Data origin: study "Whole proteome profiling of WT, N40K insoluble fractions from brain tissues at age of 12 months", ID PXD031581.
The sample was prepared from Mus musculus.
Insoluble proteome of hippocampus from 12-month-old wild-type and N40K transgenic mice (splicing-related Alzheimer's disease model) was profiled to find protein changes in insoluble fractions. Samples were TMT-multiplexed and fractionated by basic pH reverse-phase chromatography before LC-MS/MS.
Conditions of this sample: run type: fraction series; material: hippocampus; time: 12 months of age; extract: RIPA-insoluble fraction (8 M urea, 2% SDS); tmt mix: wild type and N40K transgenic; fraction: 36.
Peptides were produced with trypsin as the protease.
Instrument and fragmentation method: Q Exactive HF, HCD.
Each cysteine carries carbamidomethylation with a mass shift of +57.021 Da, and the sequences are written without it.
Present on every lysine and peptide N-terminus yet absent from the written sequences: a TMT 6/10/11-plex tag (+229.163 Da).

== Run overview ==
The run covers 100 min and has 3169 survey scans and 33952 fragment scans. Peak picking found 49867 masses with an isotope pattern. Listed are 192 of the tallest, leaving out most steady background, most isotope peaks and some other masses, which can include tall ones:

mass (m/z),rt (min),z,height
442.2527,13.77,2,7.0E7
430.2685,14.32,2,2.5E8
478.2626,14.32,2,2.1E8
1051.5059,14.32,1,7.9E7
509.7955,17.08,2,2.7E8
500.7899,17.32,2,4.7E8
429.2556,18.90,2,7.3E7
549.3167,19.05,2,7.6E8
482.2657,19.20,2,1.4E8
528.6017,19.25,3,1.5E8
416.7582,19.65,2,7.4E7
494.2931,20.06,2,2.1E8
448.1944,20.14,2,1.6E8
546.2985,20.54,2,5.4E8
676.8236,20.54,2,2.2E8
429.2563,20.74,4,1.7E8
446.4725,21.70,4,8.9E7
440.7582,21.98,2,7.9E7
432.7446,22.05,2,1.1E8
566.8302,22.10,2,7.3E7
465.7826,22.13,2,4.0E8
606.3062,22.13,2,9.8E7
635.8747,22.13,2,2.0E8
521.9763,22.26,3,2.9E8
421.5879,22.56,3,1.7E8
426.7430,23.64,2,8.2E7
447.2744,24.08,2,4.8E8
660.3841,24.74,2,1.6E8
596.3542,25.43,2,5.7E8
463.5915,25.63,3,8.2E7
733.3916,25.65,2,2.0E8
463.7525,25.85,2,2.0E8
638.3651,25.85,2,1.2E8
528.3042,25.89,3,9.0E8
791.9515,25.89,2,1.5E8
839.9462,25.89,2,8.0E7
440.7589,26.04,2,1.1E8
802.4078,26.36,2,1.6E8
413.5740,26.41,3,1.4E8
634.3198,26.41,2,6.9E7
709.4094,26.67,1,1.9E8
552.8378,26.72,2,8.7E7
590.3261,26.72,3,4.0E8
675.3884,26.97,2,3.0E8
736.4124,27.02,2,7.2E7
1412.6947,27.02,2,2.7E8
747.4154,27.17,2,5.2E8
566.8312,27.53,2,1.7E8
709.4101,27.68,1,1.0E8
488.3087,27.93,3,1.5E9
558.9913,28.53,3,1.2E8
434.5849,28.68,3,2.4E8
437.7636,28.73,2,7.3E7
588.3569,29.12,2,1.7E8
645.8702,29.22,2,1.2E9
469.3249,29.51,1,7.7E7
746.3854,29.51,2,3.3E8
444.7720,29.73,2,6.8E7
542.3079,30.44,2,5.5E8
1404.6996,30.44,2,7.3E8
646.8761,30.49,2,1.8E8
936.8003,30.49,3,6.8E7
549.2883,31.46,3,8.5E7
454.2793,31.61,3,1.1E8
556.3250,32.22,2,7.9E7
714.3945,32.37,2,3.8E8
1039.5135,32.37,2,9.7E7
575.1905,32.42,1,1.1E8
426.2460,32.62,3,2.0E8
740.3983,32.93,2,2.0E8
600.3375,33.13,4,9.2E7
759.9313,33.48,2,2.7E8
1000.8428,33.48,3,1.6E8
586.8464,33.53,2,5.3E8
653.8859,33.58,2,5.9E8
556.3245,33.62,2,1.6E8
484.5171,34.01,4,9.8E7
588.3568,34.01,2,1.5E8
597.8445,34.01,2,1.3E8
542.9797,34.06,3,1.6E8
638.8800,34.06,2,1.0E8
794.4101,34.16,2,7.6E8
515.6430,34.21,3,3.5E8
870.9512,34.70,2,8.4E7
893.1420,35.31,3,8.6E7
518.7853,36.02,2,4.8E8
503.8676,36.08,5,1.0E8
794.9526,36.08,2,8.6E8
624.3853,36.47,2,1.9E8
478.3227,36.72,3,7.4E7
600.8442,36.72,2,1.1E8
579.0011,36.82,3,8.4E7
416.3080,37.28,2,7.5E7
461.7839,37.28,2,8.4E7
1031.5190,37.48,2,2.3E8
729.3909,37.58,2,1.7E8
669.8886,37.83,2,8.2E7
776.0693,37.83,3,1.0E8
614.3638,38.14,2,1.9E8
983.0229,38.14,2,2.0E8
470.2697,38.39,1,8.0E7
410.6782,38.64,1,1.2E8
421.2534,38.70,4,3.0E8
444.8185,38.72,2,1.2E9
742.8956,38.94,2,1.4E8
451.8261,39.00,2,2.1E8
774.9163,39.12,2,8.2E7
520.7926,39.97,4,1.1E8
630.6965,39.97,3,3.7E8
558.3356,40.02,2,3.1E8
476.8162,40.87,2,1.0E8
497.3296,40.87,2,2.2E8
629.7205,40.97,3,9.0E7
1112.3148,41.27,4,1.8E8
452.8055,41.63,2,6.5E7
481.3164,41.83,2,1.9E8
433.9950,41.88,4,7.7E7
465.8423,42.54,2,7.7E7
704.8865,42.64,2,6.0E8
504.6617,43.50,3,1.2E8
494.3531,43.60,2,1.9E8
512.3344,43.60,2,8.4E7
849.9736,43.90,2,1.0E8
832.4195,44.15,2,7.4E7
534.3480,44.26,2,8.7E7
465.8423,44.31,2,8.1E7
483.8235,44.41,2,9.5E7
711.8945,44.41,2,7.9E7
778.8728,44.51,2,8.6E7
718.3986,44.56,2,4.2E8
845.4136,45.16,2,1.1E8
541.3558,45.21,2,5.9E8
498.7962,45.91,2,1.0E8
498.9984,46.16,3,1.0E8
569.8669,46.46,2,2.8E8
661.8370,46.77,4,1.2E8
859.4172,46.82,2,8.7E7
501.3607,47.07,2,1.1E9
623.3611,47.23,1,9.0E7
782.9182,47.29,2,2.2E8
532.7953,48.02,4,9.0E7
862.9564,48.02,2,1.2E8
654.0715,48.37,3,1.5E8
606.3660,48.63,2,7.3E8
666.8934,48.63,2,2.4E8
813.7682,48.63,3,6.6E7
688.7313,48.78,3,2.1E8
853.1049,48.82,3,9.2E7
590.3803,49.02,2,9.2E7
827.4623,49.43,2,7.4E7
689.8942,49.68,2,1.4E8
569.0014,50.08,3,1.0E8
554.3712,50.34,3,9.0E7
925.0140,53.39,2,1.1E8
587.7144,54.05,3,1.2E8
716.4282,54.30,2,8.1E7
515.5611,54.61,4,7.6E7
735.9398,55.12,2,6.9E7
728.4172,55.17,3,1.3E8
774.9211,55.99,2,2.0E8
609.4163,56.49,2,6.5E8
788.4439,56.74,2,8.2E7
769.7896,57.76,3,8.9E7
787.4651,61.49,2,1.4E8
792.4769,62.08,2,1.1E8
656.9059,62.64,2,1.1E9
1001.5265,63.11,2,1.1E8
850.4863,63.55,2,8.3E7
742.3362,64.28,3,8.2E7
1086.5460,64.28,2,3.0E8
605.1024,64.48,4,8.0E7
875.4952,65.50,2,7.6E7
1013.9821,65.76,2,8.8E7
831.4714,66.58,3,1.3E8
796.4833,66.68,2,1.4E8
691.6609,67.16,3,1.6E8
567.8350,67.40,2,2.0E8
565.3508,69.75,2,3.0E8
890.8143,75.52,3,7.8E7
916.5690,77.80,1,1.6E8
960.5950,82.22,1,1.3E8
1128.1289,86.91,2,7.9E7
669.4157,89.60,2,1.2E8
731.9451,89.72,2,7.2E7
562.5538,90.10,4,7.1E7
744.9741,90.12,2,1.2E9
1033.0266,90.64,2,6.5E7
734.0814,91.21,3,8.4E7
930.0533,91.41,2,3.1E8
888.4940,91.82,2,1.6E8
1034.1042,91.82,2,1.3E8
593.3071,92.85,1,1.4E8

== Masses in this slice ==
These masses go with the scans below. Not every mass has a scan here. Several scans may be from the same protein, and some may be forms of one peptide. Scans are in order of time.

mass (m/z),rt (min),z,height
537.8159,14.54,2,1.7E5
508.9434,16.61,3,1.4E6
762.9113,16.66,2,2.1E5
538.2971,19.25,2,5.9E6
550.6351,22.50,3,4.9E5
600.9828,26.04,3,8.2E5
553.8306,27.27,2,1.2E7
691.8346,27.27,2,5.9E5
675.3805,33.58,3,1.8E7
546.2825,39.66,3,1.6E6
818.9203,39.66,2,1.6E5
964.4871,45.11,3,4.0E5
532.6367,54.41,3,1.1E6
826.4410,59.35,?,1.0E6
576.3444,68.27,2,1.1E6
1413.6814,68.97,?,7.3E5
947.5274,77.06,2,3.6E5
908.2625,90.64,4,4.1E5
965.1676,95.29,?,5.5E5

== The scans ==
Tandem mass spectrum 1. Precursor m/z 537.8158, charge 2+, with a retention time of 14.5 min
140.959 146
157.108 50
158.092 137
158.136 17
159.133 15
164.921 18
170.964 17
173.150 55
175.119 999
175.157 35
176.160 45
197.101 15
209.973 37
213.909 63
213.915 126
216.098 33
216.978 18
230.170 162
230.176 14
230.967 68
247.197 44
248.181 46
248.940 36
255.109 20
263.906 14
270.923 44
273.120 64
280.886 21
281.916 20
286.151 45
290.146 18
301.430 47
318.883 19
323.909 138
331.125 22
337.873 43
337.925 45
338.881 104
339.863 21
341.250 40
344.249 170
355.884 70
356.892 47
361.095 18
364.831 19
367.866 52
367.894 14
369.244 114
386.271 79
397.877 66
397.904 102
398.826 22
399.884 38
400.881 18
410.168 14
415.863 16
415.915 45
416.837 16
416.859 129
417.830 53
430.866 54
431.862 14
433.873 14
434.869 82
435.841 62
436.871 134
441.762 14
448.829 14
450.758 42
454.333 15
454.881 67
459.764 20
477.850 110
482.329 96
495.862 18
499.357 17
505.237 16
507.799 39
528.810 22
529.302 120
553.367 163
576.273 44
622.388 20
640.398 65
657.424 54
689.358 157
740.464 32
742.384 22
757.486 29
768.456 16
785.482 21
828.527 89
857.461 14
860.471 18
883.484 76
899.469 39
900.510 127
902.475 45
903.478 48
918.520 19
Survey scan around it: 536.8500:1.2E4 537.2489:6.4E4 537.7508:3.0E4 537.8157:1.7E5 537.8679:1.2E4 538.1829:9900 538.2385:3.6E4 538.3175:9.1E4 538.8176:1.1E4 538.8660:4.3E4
Interpretation: RLASQDR
Certainty: 0.99
From: Intermembrane lipid transfer protein VPS13C (Vps13c, Q8BX70)
Fragment assignments: 175.119 = y1, 553.367 = b3-NH3, 230.170 = whole tag, 689.358 = y6, 158.092 = y1-NH3, 900.510 = b6, 529.302 = precursor-NH3++, 482.329 = b2-NH3, 386.271 = b1, 883.484 = b6-NH3, 640.398 = b4-NH3, 273.120 = y2-NH3, 657.424 = b4, 157.108 = y1-H2O, 576.273 = y5, 450.758 = b6++, 757.486 = a5, 528.810 = precursor-H2O++, 331.125 = SQD internal, 785.482 = b5, 290.146 = y2, 499.357 = b2, 768.456 = b5-NH3, 505.237 = y4

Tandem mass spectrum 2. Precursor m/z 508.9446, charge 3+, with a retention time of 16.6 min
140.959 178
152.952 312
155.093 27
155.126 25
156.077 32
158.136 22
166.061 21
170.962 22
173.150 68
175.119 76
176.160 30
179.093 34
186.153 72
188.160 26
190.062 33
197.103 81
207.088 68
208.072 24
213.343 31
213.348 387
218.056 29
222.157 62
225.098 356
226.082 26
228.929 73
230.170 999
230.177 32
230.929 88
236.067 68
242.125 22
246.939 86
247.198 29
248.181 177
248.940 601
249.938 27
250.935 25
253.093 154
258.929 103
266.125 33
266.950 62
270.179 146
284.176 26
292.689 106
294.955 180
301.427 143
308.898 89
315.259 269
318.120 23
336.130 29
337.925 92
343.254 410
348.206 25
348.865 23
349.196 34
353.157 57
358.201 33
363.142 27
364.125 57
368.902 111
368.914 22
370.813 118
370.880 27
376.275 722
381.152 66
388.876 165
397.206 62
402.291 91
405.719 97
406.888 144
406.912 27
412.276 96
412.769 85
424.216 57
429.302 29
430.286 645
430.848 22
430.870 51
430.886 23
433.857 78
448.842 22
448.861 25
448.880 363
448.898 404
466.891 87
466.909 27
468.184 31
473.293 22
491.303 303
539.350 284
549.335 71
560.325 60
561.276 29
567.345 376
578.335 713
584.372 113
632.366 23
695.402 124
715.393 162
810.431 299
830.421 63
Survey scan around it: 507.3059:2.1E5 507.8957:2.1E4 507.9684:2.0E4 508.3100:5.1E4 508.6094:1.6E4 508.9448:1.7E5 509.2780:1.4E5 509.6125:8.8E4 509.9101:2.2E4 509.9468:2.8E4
Interpretation: ISHQDHSDK
Certainty: 0.99
From: Citron Rho-interacting kinase (Cit, P49025)
Fragment assignments: 230.170 = whole tag, 376.275 = y1, 578.335 = y3, 430.286 = b2, 343.254 = b1, 567.345 = b3, 491.303 = y2, 810.431 = b5, 539.350 = a3, 315.259 = a1, 715.393 = y4, 695.402 = b4, 405.719 = b5++, 412.276 = b2-H2O, 402.291 = a2, 549.335 = b3-H2O, 381.152 = HQD internal, 830.421 = y5, 397.206 = b5-NH3++, 560.325 = y3-H2O, 353.157 = SHQ internal, 349.196 = y4-H2O++, 358.201 = y4++, 468.184 = SHQD internal, 284.176 = b3++, 348.206 = b4++, 473.293 = y2-H2O

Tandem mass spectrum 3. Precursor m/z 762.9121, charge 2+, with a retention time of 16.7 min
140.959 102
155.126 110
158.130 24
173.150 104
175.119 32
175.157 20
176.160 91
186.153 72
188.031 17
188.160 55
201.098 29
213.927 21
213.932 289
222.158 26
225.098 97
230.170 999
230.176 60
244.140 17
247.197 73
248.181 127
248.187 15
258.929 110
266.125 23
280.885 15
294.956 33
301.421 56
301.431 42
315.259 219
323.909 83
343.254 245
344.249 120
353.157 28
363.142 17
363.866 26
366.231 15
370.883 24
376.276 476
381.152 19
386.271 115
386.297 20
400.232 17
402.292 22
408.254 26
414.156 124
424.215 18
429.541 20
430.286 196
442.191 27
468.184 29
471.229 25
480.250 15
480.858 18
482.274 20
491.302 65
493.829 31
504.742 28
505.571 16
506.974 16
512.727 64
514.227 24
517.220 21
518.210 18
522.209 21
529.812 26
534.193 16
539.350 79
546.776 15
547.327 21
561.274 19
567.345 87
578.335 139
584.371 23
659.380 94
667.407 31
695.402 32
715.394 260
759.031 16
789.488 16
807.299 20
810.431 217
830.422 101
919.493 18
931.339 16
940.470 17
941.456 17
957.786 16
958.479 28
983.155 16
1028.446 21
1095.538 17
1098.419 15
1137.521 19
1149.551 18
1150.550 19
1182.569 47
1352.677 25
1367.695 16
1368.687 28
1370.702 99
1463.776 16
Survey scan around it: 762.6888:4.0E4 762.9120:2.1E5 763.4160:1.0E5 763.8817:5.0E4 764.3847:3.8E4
The same neutral mass as scan 2, at another charge and at about the same time. Shared peaks include that scan's b3, b4, b5, y1, y2, y3, y4 and y5.
Interpretation: ISHQDHSDK
Certainty: 0.99
From: Citron Rho-interacting kinase (Cit, P49025)
Fragment assignments: 230.170 = whole tag, 376.276 = y1, 715.394 = y4, 343.254 = b1, 315.259 = a1, 810.431 = b5, 430.286 = b2, 578.335 = y3, 830.422 = y5, 567.345 = b3, 539.350 = a3, 491.302 = y2, 1182.569 = y8, 695.402 = b4, 667.407 = a4, 468.184 = SHQD internal, 353.157 = SHQ internal, 958.479 = y6, 471.229 = y6-NH3++, 402.292 = a2, 381.152 = HQD internal, 1150.550 = b8 M+1, 1149.551 = b8, 518.210 = HQDH internal, 941.456 = y6-NH3, 940.470 = y6-H2O, 1095.538 = y7

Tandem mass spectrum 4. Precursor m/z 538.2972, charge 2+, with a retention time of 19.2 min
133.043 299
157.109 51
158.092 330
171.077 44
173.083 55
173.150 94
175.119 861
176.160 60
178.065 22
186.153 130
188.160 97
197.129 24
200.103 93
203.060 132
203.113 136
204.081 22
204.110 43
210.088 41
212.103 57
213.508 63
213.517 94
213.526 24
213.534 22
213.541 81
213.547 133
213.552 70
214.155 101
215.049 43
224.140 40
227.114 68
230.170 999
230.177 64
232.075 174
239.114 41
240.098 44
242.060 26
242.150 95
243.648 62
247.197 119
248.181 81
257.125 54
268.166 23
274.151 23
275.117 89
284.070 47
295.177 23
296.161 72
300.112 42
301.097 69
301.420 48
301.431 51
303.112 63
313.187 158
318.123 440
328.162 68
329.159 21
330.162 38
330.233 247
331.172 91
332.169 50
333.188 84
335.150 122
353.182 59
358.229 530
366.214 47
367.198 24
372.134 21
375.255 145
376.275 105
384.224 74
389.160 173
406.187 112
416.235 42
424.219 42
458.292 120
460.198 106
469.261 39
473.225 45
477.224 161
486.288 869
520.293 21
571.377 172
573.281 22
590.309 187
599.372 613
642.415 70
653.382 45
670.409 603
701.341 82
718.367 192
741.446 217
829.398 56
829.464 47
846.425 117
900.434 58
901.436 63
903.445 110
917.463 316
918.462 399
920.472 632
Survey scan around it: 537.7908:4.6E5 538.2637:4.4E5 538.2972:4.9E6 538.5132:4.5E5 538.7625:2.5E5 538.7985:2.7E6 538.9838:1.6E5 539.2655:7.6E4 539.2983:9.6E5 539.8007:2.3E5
Interpretation: QQLAACR
Certainty: 0.99
From: Centrosomal protein of 128 kDa (Cep128, Q8BI22)
Fragment assignments: 230.170 = whole tag, 486.288 = b2, 175.119 = y1, 599.372 = b3, 670.409 = b4, 358.229 = b1, 318.123 = y2-NH3, 158.092 = y1-NH3, 133.043 = immonium C(cam), 330.233 = a1, 741.446 = b5, 718.367 = y6, 590.309 = y5, 232.075 = AC internal, 389.160 = y3-NH3, 571.377 = a3, 477.224 = y4, 313.187 = QLA internal, 335.150 = y2, 458.292 = a2, 406.187 = y3, 460.198 = y4-NH3, 214.155 = QL-CO internal, 242.150 = QL internal, 701.341 = y6-NH3, 384.224 = QLAA internal, 642.415 = a4, 303.112 = AAC internal, 157.109 = y1-H2O, 653.382 = b4-NH3, 239.114 = y4++, 469.261 = b2-NH3, 573.281 = y5-NH3, 204.081 = AC-CO internal

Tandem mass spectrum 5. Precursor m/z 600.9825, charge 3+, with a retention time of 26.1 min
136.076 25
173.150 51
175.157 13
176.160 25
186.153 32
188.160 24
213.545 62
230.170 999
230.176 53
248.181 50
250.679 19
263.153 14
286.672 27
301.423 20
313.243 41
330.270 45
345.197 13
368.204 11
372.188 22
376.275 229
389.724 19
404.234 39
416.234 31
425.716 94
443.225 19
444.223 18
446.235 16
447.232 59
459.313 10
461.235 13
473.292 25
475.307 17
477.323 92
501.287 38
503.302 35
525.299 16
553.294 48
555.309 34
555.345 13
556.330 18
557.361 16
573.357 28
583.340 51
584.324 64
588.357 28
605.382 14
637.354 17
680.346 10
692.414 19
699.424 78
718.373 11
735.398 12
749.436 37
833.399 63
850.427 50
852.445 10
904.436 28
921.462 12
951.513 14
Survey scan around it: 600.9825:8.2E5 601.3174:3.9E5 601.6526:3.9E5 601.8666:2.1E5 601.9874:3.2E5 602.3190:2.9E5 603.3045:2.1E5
Interpretation: ARDYDAMGSQTK
Certainty: 0.99
From: RuvB-like 2 (Ruvbl2, Q9WTM5)
Fragment assignments: 230.170 = whole tag, 376.275 = y1, 425.716 = b5++, 477.323 = y2, 833.399 = b5-NH3, 850.427 = b5, 749.436 = y5, 555.309 = b3-NH3, 588.357 = y3-NH3, 904.436 = b6-NH3, 286.672 = b3++, 136.076 = immonium Y, 692.414 = y4, 605.382 = y3, 951.513 = y7, 461.235 = b6++, 921.462 = b6, 735.398 = b4, 718.373 = b4-NH3, 368.204 = b4++, 459.313 = y2-H2O

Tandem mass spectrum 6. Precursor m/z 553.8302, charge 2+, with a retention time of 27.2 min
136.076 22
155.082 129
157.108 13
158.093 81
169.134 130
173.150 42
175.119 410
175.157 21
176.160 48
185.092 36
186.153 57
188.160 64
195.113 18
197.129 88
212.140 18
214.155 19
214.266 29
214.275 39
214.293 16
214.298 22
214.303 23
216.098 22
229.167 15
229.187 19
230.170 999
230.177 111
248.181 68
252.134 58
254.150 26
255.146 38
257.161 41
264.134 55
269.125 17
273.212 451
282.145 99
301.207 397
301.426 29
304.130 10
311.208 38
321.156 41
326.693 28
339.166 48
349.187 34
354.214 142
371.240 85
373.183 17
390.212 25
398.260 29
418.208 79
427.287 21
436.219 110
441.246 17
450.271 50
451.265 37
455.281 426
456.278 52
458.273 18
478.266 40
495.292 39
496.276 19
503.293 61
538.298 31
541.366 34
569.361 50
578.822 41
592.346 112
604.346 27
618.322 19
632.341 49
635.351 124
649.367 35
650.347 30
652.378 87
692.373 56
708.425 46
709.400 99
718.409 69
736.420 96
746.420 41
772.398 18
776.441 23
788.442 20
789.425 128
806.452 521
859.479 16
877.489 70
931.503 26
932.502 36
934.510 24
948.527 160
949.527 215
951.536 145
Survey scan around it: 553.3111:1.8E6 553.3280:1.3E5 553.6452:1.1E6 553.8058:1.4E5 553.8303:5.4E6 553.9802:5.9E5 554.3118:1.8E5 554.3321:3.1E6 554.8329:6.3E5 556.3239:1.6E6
Interpretation: APGPPSPVR
Certainty: 0.99
From: IQ motif and Sec7 domain 2 (Iqsec2, A0A9L6KDT1)
Fragment assignments: 230.170 = whole tag, 806.452 = y8, 273.212 = a1, 455.281 = b3, 175.119 = y1, 301.207 = b1, 354.214 = y3-NH3, 169.134 = PV-CO internal, 155.082 = PG internal, 789.425 = y8-NH3, 635.351 = y6-NH3, 436.219 = PGPPS internal, 282.145 = PPS internal, 709.400 = y7, 736.420 = b6, 197.129 = PV internal, 652.378 = y6, 371.240 = y3, 158.093 = y1-NH3, 718.409 = b6-H2O, 252.134 = PGP internal, 692.373 = y7-NH3, 264.134 = PPS-H2O internal, 339.166 = GPPS internal, 708.425 = a6, 257.161 = y2-NH3, 478.266 = PPSPV internal, 185.092 = PS internal, 349.187 = PGPP internal, 538.298 = y5-NH3, 398.260 = b2, 326.693 = y6++, 427.287 = a3, 788.442 = y8-H2O, 195.113 = PP internal, 458.273 = y4, 441.246 = y4-NH3, 157.108 = y1-H2O

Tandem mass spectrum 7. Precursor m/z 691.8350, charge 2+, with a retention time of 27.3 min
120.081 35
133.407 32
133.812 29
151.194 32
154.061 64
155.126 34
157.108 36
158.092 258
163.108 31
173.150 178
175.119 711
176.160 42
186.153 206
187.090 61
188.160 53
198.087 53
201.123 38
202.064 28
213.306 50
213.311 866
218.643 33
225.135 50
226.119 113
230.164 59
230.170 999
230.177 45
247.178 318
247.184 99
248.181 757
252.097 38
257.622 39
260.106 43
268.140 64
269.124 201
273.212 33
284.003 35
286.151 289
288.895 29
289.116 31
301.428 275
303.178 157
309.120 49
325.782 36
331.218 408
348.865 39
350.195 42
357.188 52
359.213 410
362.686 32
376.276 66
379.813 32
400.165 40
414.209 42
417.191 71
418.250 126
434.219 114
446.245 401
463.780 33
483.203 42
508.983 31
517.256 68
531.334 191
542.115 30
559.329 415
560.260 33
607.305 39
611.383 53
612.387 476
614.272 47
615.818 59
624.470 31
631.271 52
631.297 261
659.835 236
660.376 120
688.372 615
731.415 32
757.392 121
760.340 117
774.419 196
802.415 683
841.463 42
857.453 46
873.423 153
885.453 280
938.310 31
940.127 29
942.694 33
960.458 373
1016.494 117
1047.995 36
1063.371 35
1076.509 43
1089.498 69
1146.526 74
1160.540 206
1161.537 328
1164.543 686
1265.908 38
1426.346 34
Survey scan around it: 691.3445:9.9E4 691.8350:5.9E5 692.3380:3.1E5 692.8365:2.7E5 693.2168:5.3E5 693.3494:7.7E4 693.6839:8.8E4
Interpretation: ESLENM(ox)MQR
Certainty: 0.99
From: Citron Rho-interacting kinase (Cit, P49025)
Fragment assignments: 230.170 = whole tag, 175.119 = y1, 802.415 = b5, 688.372 = b4, 559.329 = b3, 359.213 = b1, 331.218 = a1, 446.245 = b2, 960.458 = y8-CH4SO, 286.151 = y2-NH3, 885.453 = b6-CH4SO, 631.297 = y5-CH4SO, 158.092 = y1-NH3, 659.835 = precursor-CH4SO++, 774.419 = a5, 531.334 = a3, 303.178 = y2, 873.423 = y7-CH4SO, 418.250 = a2, 660.376 = a4, 760.340 = y6-CH4SO, 1016.494 = b7-CH4SO, 434.219 = y3, 417.191 = y3-NH3, 517.256 = y4-CH4SO, 157.108 = y1-H2O

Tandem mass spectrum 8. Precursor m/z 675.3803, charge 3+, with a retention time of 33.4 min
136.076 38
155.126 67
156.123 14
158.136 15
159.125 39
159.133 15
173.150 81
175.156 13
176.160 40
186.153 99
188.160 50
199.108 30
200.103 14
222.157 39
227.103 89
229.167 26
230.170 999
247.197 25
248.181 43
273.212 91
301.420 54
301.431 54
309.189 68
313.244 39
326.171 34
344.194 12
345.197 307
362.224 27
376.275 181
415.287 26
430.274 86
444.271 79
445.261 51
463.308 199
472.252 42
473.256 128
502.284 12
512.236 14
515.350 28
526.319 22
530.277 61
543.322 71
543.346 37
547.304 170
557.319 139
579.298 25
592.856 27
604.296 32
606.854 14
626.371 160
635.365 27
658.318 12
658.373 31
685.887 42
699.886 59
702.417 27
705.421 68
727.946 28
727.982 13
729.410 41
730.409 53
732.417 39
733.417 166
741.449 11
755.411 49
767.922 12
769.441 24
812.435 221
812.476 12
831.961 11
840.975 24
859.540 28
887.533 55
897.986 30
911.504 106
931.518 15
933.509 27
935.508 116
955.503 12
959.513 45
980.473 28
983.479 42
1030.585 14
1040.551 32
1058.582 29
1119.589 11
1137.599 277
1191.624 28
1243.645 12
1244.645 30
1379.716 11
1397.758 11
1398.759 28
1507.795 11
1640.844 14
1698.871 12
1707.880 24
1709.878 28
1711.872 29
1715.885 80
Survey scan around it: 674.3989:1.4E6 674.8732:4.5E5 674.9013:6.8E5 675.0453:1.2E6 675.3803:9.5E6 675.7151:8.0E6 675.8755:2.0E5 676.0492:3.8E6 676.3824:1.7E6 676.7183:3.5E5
Interpretation: DQGKPEVGEYSK
Certainty: 0.99
From: Citron Rho-interacting kinase (Cit, P49025)
Fragment assignments: 230.170 = whole tag, 345.197 = b1, 1137.599 = y8, 812.435 = y5, 463.308 = y2, 376.275 = y1, 626.371 = y3, 557.319 = b6++, 473.256 = b2, 911.504 = y6, 444.271 = b4++, 530.277 = b3, 699.886 = b9++, 887.533 = b4, 445.261 = a2, 755.411 = y4, 136.076 = immonium Y, 543.346 = QGK internal, 326.171 = PEV internal, 1040.551 = y7, 859.540 = a4, 1398.759 = b9, 635.365 = b8++, 606.854 = b7++, 512.236 = PEVGE internal, 502.284 = a3, 831.961 = y11-NH3++, 1119.589 = y8-H2O

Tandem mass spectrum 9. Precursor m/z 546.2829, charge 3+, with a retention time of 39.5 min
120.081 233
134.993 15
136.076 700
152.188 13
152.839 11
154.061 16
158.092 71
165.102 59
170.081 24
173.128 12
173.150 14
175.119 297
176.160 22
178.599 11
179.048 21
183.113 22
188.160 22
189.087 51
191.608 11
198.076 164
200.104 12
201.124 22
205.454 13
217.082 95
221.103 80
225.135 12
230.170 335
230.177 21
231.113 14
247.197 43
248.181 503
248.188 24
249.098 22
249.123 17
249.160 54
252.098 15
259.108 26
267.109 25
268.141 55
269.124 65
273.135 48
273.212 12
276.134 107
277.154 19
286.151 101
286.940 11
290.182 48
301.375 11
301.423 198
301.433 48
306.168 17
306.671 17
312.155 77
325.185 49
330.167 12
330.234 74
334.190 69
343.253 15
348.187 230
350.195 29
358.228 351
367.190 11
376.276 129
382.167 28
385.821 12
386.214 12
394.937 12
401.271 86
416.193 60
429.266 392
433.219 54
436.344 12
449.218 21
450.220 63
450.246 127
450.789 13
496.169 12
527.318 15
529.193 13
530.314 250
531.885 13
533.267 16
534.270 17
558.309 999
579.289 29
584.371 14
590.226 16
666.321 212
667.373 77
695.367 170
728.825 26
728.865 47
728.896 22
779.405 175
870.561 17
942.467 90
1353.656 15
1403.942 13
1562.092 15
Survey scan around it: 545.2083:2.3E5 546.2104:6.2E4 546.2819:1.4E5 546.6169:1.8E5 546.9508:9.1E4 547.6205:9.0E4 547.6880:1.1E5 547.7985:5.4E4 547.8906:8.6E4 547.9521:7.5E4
Interpretation: QAEHYLSEFQR
Certainty: 0.99
From: Centrosomal protein of 128 kDa (Cep128, Q8BI22)
Fragment assignments: 558.309 = b3, 136.076 = immonium Y, 429.266 = b2, 358.228 = b1, 230.170 = whole tag, 175.119 = y1, 530.314 = a3, 120.081 = immonium F, 348.187 = b4++, 666.321 = y5, 779.405 = y6, 695.367 = b4, 450.246 = y3, 276.134 = FQ internal, 286.151 = y2-NH3, 217.082 = SE internal, 942.467 = y7, 401.271 = a2, 667.373 = a4, 312.155 = LSE-H2O internal, 330.234 = a1, 158.092 = y1-NH3, 433.219 = y3-NH3, 249.160 = YL-CO internal, 189.087 = SE-CO internal, 579.289 = y4, 267.109 = EH internal, 201.124 = LS internal, 183.113 = LS-H2O internal, 249.098 = EH-H2O internal, 277.154 = YL internal, 173.128 = LS-CO internal, 330.167 = LSE internal

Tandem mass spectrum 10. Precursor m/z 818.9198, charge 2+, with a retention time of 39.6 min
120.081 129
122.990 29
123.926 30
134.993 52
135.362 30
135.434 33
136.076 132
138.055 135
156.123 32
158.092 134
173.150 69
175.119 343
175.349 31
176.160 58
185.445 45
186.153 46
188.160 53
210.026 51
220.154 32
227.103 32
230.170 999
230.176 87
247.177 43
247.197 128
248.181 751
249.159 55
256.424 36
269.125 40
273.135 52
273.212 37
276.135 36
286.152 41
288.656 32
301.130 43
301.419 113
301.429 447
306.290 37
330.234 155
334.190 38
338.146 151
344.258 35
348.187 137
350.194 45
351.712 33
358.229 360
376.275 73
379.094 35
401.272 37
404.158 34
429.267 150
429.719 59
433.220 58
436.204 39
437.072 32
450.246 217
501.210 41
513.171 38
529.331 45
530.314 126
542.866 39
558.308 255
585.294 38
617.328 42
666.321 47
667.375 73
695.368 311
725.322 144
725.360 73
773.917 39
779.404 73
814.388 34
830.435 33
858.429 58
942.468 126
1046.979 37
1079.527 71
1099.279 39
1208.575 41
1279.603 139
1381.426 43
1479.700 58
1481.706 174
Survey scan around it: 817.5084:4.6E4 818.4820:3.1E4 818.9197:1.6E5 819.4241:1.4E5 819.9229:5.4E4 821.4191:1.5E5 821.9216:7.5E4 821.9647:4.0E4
The same neutral mass as scan 9, in a different charge state and at about the same time. Shared peaks include scan 9's b2, b3, b4, y1, y3, y5, y6 and y7.
Interpretation: QAEHYLSEFQR
Certainty: 0.99
From: Centrosomal protein of 128 kDa (Cep128, Q8BI22)
Fragment assignments: 230.170 = whole tag, 358.229 = b1, 175.119 = y1, 695.368 = b4, 558.308 = b3, 450.246 = y3, 330.234 = a1, 338.146 = AEH internal, 429.267 = b2, 1279.603 = y10, 158.092 = y1-NH3, 136.076 = immonium Y, 120.081 = immonium F, 530.314 = a3, 942.468 = y7, 667.375 = a4, 779.404 = y6, 1079.527 = y8, 429.719 = b5++, 858.429 = b5, 433.220 = y3-NH3, 666.321 = y5, 1208.575 = y9, 286.152 = y2-NH3, 501.210 = AEHY internal, 585.294 = b8-H2O++, 401.272 = a2, 830.435 = a5

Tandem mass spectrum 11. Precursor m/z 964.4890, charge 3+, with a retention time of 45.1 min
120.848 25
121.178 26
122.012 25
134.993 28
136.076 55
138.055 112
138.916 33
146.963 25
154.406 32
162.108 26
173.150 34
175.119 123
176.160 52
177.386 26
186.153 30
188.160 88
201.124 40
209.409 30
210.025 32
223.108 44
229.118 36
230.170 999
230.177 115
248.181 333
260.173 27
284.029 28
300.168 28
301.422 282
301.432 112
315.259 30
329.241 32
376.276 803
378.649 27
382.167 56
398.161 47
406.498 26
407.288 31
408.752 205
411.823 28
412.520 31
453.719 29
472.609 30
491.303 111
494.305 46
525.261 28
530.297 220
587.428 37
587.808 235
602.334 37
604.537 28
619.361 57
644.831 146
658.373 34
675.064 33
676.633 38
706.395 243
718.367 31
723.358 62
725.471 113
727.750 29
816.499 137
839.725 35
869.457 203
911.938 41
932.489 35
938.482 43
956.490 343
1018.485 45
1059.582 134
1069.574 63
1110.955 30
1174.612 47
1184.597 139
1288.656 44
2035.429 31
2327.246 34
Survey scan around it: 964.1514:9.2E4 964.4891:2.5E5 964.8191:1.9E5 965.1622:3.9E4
Interpretation: KNDQDN(deam)NSSMIDISYSQDK via the M+1 peak
Certainty: 0.90
From: Intermembrane lipid transfer protein VPS13C (Vps13c, Q8BX70)
Fragment assignments: 230.170 = whole tag, 376.276 = y1, 956.490 = y6, 706.395 = y4, 587.808 = b6++, 530.297 = b5++, 408.752 = b3++, 869.457 = y5, 644.831 = b7++, 1184.597 = y8, 816.499 = b3, 1059.582 = b5, 491.303 = y2, 1069.574 = y7, 619.361 = y3, 136.076 = immonium Y, 1174.612 = b6, 1288.656 = b7, 938.482 = y6-H2O, 201.124 = IS internal, 602.334 = y3-NH3, 587.428 = b1, 229.118 = ID internal

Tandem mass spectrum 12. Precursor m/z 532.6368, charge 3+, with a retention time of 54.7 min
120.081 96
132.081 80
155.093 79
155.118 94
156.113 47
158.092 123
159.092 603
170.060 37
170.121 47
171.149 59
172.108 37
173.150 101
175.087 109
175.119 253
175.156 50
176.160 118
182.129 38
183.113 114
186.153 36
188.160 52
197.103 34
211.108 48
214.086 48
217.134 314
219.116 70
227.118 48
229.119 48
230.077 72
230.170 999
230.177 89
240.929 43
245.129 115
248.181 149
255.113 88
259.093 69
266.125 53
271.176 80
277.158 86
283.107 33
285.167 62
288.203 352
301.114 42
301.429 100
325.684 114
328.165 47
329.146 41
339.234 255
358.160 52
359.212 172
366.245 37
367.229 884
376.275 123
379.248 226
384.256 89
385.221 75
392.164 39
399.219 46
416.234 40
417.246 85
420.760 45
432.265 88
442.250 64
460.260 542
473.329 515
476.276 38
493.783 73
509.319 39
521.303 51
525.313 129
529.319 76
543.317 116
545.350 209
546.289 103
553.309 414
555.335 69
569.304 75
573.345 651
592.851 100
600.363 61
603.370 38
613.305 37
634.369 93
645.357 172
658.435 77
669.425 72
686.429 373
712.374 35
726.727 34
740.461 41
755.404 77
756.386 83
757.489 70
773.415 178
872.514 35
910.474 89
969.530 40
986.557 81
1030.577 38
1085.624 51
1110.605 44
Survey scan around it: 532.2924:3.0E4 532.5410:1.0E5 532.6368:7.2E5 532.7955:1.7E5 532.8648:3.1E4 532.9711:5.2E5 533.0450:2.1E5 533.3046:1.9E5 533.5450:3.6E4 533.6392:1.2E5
Interpretation: ETLLHQVEELR
Certainty: 0.99
From: Centrosomal protein of 128 kDa (Cep128, Q8BI22)
Fragment assignments: 230.170 = whole tag, 573.345 = b3, 460.260 = b2, 686.429 = b4, 288.203 = y2, 175.119 = y1, 545.350 = a3, 773.415 = y6, 359.212 = b1, 645.357 = y5, 158.092 = y1-NH3, 546.289 = y4, 910.474 = y7, 432.265 = a2, 417.246 = y3, 756.386 = y6-NH3, 271.176 = y2-NH3, 755.404 = y6-H2O, 658.435 = a4, 555.335 = b3-H2O, 442.250 = b2-H2O, 358.160 = VEE internal, 476.276 = b6++
Further peaks fit a co-eluting peptide: HWPFM(ox)VVNDAGRPK [z=4] - 376.275 = y1, 473.329 = y2, 553.309 = b2, 757.489 = y5, 872.514 = y6, 986.557 = y7, 1085.624 = y8

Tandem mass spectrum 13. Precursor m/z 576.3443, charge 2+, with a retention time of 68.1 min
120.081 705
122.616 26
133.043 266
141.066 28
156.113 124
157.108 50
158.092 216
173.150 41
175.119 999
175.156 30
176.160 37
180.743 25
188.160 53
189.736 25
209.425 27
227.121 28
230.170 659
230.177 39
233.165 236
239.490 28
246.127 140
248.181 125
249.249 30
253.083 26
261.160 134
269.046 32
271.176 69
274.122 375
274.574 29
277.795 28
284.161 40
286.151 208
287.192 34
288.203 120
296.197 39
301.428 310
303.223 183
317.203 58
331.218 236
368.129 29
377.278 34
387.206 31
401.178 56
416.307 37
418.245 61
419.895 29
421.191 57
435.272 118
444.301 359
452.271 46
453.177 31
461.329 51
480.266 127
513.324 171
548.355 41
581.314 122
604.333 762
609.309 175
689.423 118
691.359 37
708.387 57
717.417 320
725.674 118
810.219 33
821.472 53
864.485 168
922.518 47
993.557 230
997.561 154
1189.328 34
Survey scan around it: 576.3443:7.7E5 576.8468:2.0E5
Interpretation: TLCIFLR
Certainty: 0.99
From: Serine/threonine-protein phosphatase 4 regulatory subunit 4 (Ppp4r4, Q8C0Y0)
Fragment assignments: 175.119 = y1, 604.333 = b3, 120.081 = immonium F, 230.170 = whole tag, 274.122 = LC internal, 444.301 = b2, 717.417 = b4, 133.043 = immonium C(cam), 331.218 = b1, 233.165 = IF-CO internal, 158.092 = y1-NH3, 303.223 = a1, 864.485 = b5, 246.127 = LC-CO internal, 261.160 = IF internal, 288.203 = y2, 435.272 = y3, 689.423 = a4, 271.176 = y2-NH3, 418.245 = y3-NH3, 708.387 = y5, 421.191 = CIF internal, 821.472 = y6, 157.108 = y1-H2O, 548.355 = y4, 416.307 = a2, 691.359 = y5-NH3, 387.206 = LCI internal

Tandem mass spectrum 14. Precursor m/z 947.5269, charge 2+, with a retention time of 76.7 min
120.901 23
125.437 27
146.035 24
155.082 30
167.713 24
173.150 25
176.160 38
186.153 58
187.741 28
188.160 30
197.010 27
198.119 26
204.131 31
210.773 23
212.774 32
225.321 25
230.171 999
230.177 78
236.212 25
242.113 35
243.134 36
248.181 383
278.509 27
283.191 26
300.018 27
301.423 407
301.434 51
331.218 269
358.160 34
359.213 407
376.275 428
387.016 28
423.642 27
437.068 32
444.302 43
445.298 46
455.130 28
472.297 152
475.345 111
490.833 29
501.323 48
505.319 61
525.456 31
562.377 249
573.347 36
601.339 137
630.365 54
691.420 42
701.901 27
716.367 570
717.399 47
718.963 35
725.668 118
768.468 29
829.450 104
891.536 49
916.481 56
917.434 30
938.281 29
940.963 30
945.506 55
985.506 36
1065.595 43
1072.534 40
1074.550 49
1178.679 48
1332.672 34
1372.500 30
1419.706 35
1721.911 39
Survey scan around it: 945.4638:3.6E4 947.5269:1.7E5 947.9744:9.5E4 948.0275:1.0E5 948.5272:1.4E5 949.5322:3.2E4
Interpretation: ELEDLSSSLESVK
Certainty: 0.99
From: Centrosomal protein of 128 kDa (Cep128, Q8BI22)
Fragment assignments: 230.171 = whole tag, 716.367 = b4, 376.275 = y1, 359.213 = b1, 331.218 = a1, 562.377 = y3, 472.297 = b2, 601.339 = b3, 475.345 = y2, 829.450 = b5, 916.481 = b6, 891.536 = y6, 1178.679 = y9, 444.302 = a2, 1065.595 = y8, 691.420 = y4, 1072.534 = b8-H2O, 985.506 = b7-H2O, 243.134 = LE internal, 573.347 = a3, 1419.706 = b11, 1332.672 = b10, 358.160 = LED internal

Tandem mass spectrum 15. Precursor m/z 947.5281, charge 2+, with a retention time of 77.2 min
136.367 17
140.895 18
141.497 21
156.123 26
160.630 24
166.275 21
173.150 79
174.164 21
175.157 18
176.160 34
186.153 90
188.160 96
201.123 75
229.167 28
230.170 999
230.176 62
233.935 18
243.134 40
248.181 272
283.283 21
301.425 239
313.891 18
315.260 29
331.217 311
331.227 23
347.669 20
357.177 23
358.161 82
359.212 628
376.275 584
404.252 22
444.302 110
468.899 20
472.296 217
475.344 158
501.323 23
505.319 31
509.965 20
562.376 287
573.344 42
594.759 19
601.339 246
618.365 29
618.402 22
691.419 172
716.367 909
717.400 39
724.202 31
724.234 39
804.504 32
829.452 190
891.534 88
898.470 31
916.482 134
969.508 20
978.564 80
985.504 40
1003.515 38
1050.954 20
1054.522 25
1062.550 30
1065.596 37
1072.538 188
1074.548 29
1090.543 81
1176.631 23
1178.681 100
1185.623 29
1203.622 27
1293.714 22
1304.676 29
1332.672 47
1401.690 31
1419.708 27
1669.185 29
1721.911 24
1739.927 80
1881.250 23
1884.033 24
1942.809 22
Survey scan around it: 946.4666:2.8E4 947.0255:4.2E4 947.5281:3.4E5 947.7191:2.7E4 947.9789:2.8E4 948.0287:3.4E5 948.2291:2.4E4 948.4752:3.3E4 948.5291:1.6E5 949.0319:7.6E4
Same precursor as scan 14. Shared peaks include scan 14's b11, y1, y2, y3, y4, y6, y8 and y9.
Interpretation: ELEDLSSSLESVK
Certainty: 0.99
From: Centrosomal protein of 128 kDa (Cep128, Q8BI22)
Fragment assignments: 230.170 = whole tag, 716.367 = b4, 359.212 = b1, 376.275 = y1, 331.217 = a1, 562.376 = y3, 601.339 = b3, 472.296 = b2, 829.452 = b5, 1072.538 = b8-H2O, 691.419 = y4, 475.344 = y2, 916.482 = b6, 444.302 = a2, 1178.681 = y9, 891.534 = y6, 358.161 = LED internal, 1090.543 = b8, 978.564 = y7, 201.123 = LS internal, 1332.672 = b10, 573.344 = a3, 243.134 = LE internal, 985.504 = b7-H2O, 1003.515 = b7, 1065.596 = y8, 804.504 = y5, 1401.690 = b11-H2O, 898.470 = b6-H2O, 1062.550 = a8, 1304.676 = a10, 1185.623 = b9-H2O, 1419.708 = b11, 1203.622 = b9, 1293.714 = y10

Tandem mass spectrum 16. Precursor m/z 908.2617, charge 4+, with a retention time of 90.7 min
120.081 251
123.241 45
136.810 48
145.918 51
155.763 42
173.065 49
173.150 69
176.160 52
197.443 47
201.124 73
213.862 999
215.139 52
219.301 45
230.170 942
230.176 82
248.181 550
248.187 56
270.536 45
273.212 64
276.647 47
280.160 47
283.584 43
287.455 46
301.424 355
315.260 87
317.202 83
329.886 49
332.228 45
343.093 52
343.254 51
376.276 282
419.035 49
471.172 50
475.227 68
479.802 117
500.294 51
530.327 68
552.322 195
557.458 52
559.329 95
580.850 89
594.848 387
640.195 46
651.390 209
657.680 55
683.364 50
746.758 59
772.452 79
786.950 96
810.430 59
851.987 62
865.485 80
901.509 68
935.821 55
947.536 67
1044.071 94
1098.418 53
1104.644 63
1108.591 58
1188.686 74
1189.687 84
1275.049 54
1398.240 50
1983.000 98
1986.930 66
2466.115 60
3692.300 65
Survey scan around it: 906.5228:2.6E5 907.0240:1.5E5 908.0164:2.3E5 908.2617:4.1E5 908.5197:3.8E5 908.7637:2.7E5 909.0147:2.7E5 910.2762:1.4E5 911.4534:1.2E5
Interpretation: IKEETEIIEGEVVEIQIDRPATGTGSK via the M+1 peak
Certainty: 0.55
Next best: IKEETEIIEGEVVEIQ(deam)IDRPATGTGSK 0.20; none of these 0.25
Deamidation and a 13C precursor both add about 1 Da.
From: RuvB-like 2 (Ruvbl2, Q9WTM5), if the peptide is right
Fragment assignments (first sequence): 230.170 = whole tag, 594.848 = b6++, 376.276 = y1, 651.390 = b7++, 552.322 = y9++, 479.802 = b4++, 786.950 = y13++, 315.260 = a1, 1189.687 = b6 M+1, 865.485 = b11++, 772.452 = b9++, 1188.686 = b6, 530.327 = b5++, 947.536 = y8, 343.254 = b1

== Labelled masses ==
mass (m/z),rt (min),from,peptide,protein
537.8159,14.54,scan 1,RLASQDR,Vps13c
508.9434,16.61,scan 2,ISHQDHSDK,Cit
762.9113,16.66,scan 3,ISHQDHSDK,Cit
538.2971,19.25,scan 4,QQLAACR,Cep128
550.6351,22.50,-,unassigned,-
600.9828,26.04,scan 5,ARDYDAMGSQTK,Ruvbl2
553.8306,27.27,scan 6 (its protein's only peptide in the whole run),APGPPSPVR,Iqsec2 (rests on one peptide)
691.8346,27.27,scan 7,ESLENM(ox)MQR,Cit
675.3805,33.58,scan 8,DQGKPEVGEYSK,Cit
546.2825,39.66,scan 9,QAEHYLSEFQR,Cep128
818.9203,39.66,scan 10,QAEHYLSEFQR,Cep128
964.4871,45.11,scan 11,KNDQDN(deam)NSSMIDISYSQDK via the M+1 peak,Vps13c
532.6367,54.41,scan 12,ETLLHQVEELR,Cep128
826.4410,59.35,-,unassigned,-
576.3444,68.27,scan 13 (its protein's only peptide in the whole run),TLCIFLR,Ppp4r4 (rests on one peptide)
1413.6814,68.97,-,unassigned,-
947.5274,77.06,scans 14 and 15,ELEDLSSSLESVK,Cep128
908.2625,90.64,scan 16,IKEETEIIEGEVVEIQIDRPATGTGSK via the M+1 peak (uncertain),"Ruvbl2, if the peptide is right"
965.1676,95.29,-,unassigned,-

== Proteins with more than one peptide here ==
- Scans 1 and 11: 2 peptides of Intermembrane lipid transfer protein VPS13C (Vps13c, Q8BX70). These scans cover residues 2013-2031 and 3140-3146 of its 3748 residues.
- Scans 2, 3, 7 and 8: 3 peptides of Citron Rho-interacting kinase (Cit, P49025). These scans cover residues 614-625, 781-789 and 881-889 of its 2055 residues.
- Scans 4, 9, 10, 12, 14 and 15: 4 peptides of Centrosomal protein of 128 kDa (Cep128, Q8BI22). These scans cover residues 302-312, 456-466, 695-707 and 892-898 of its 1102 residues.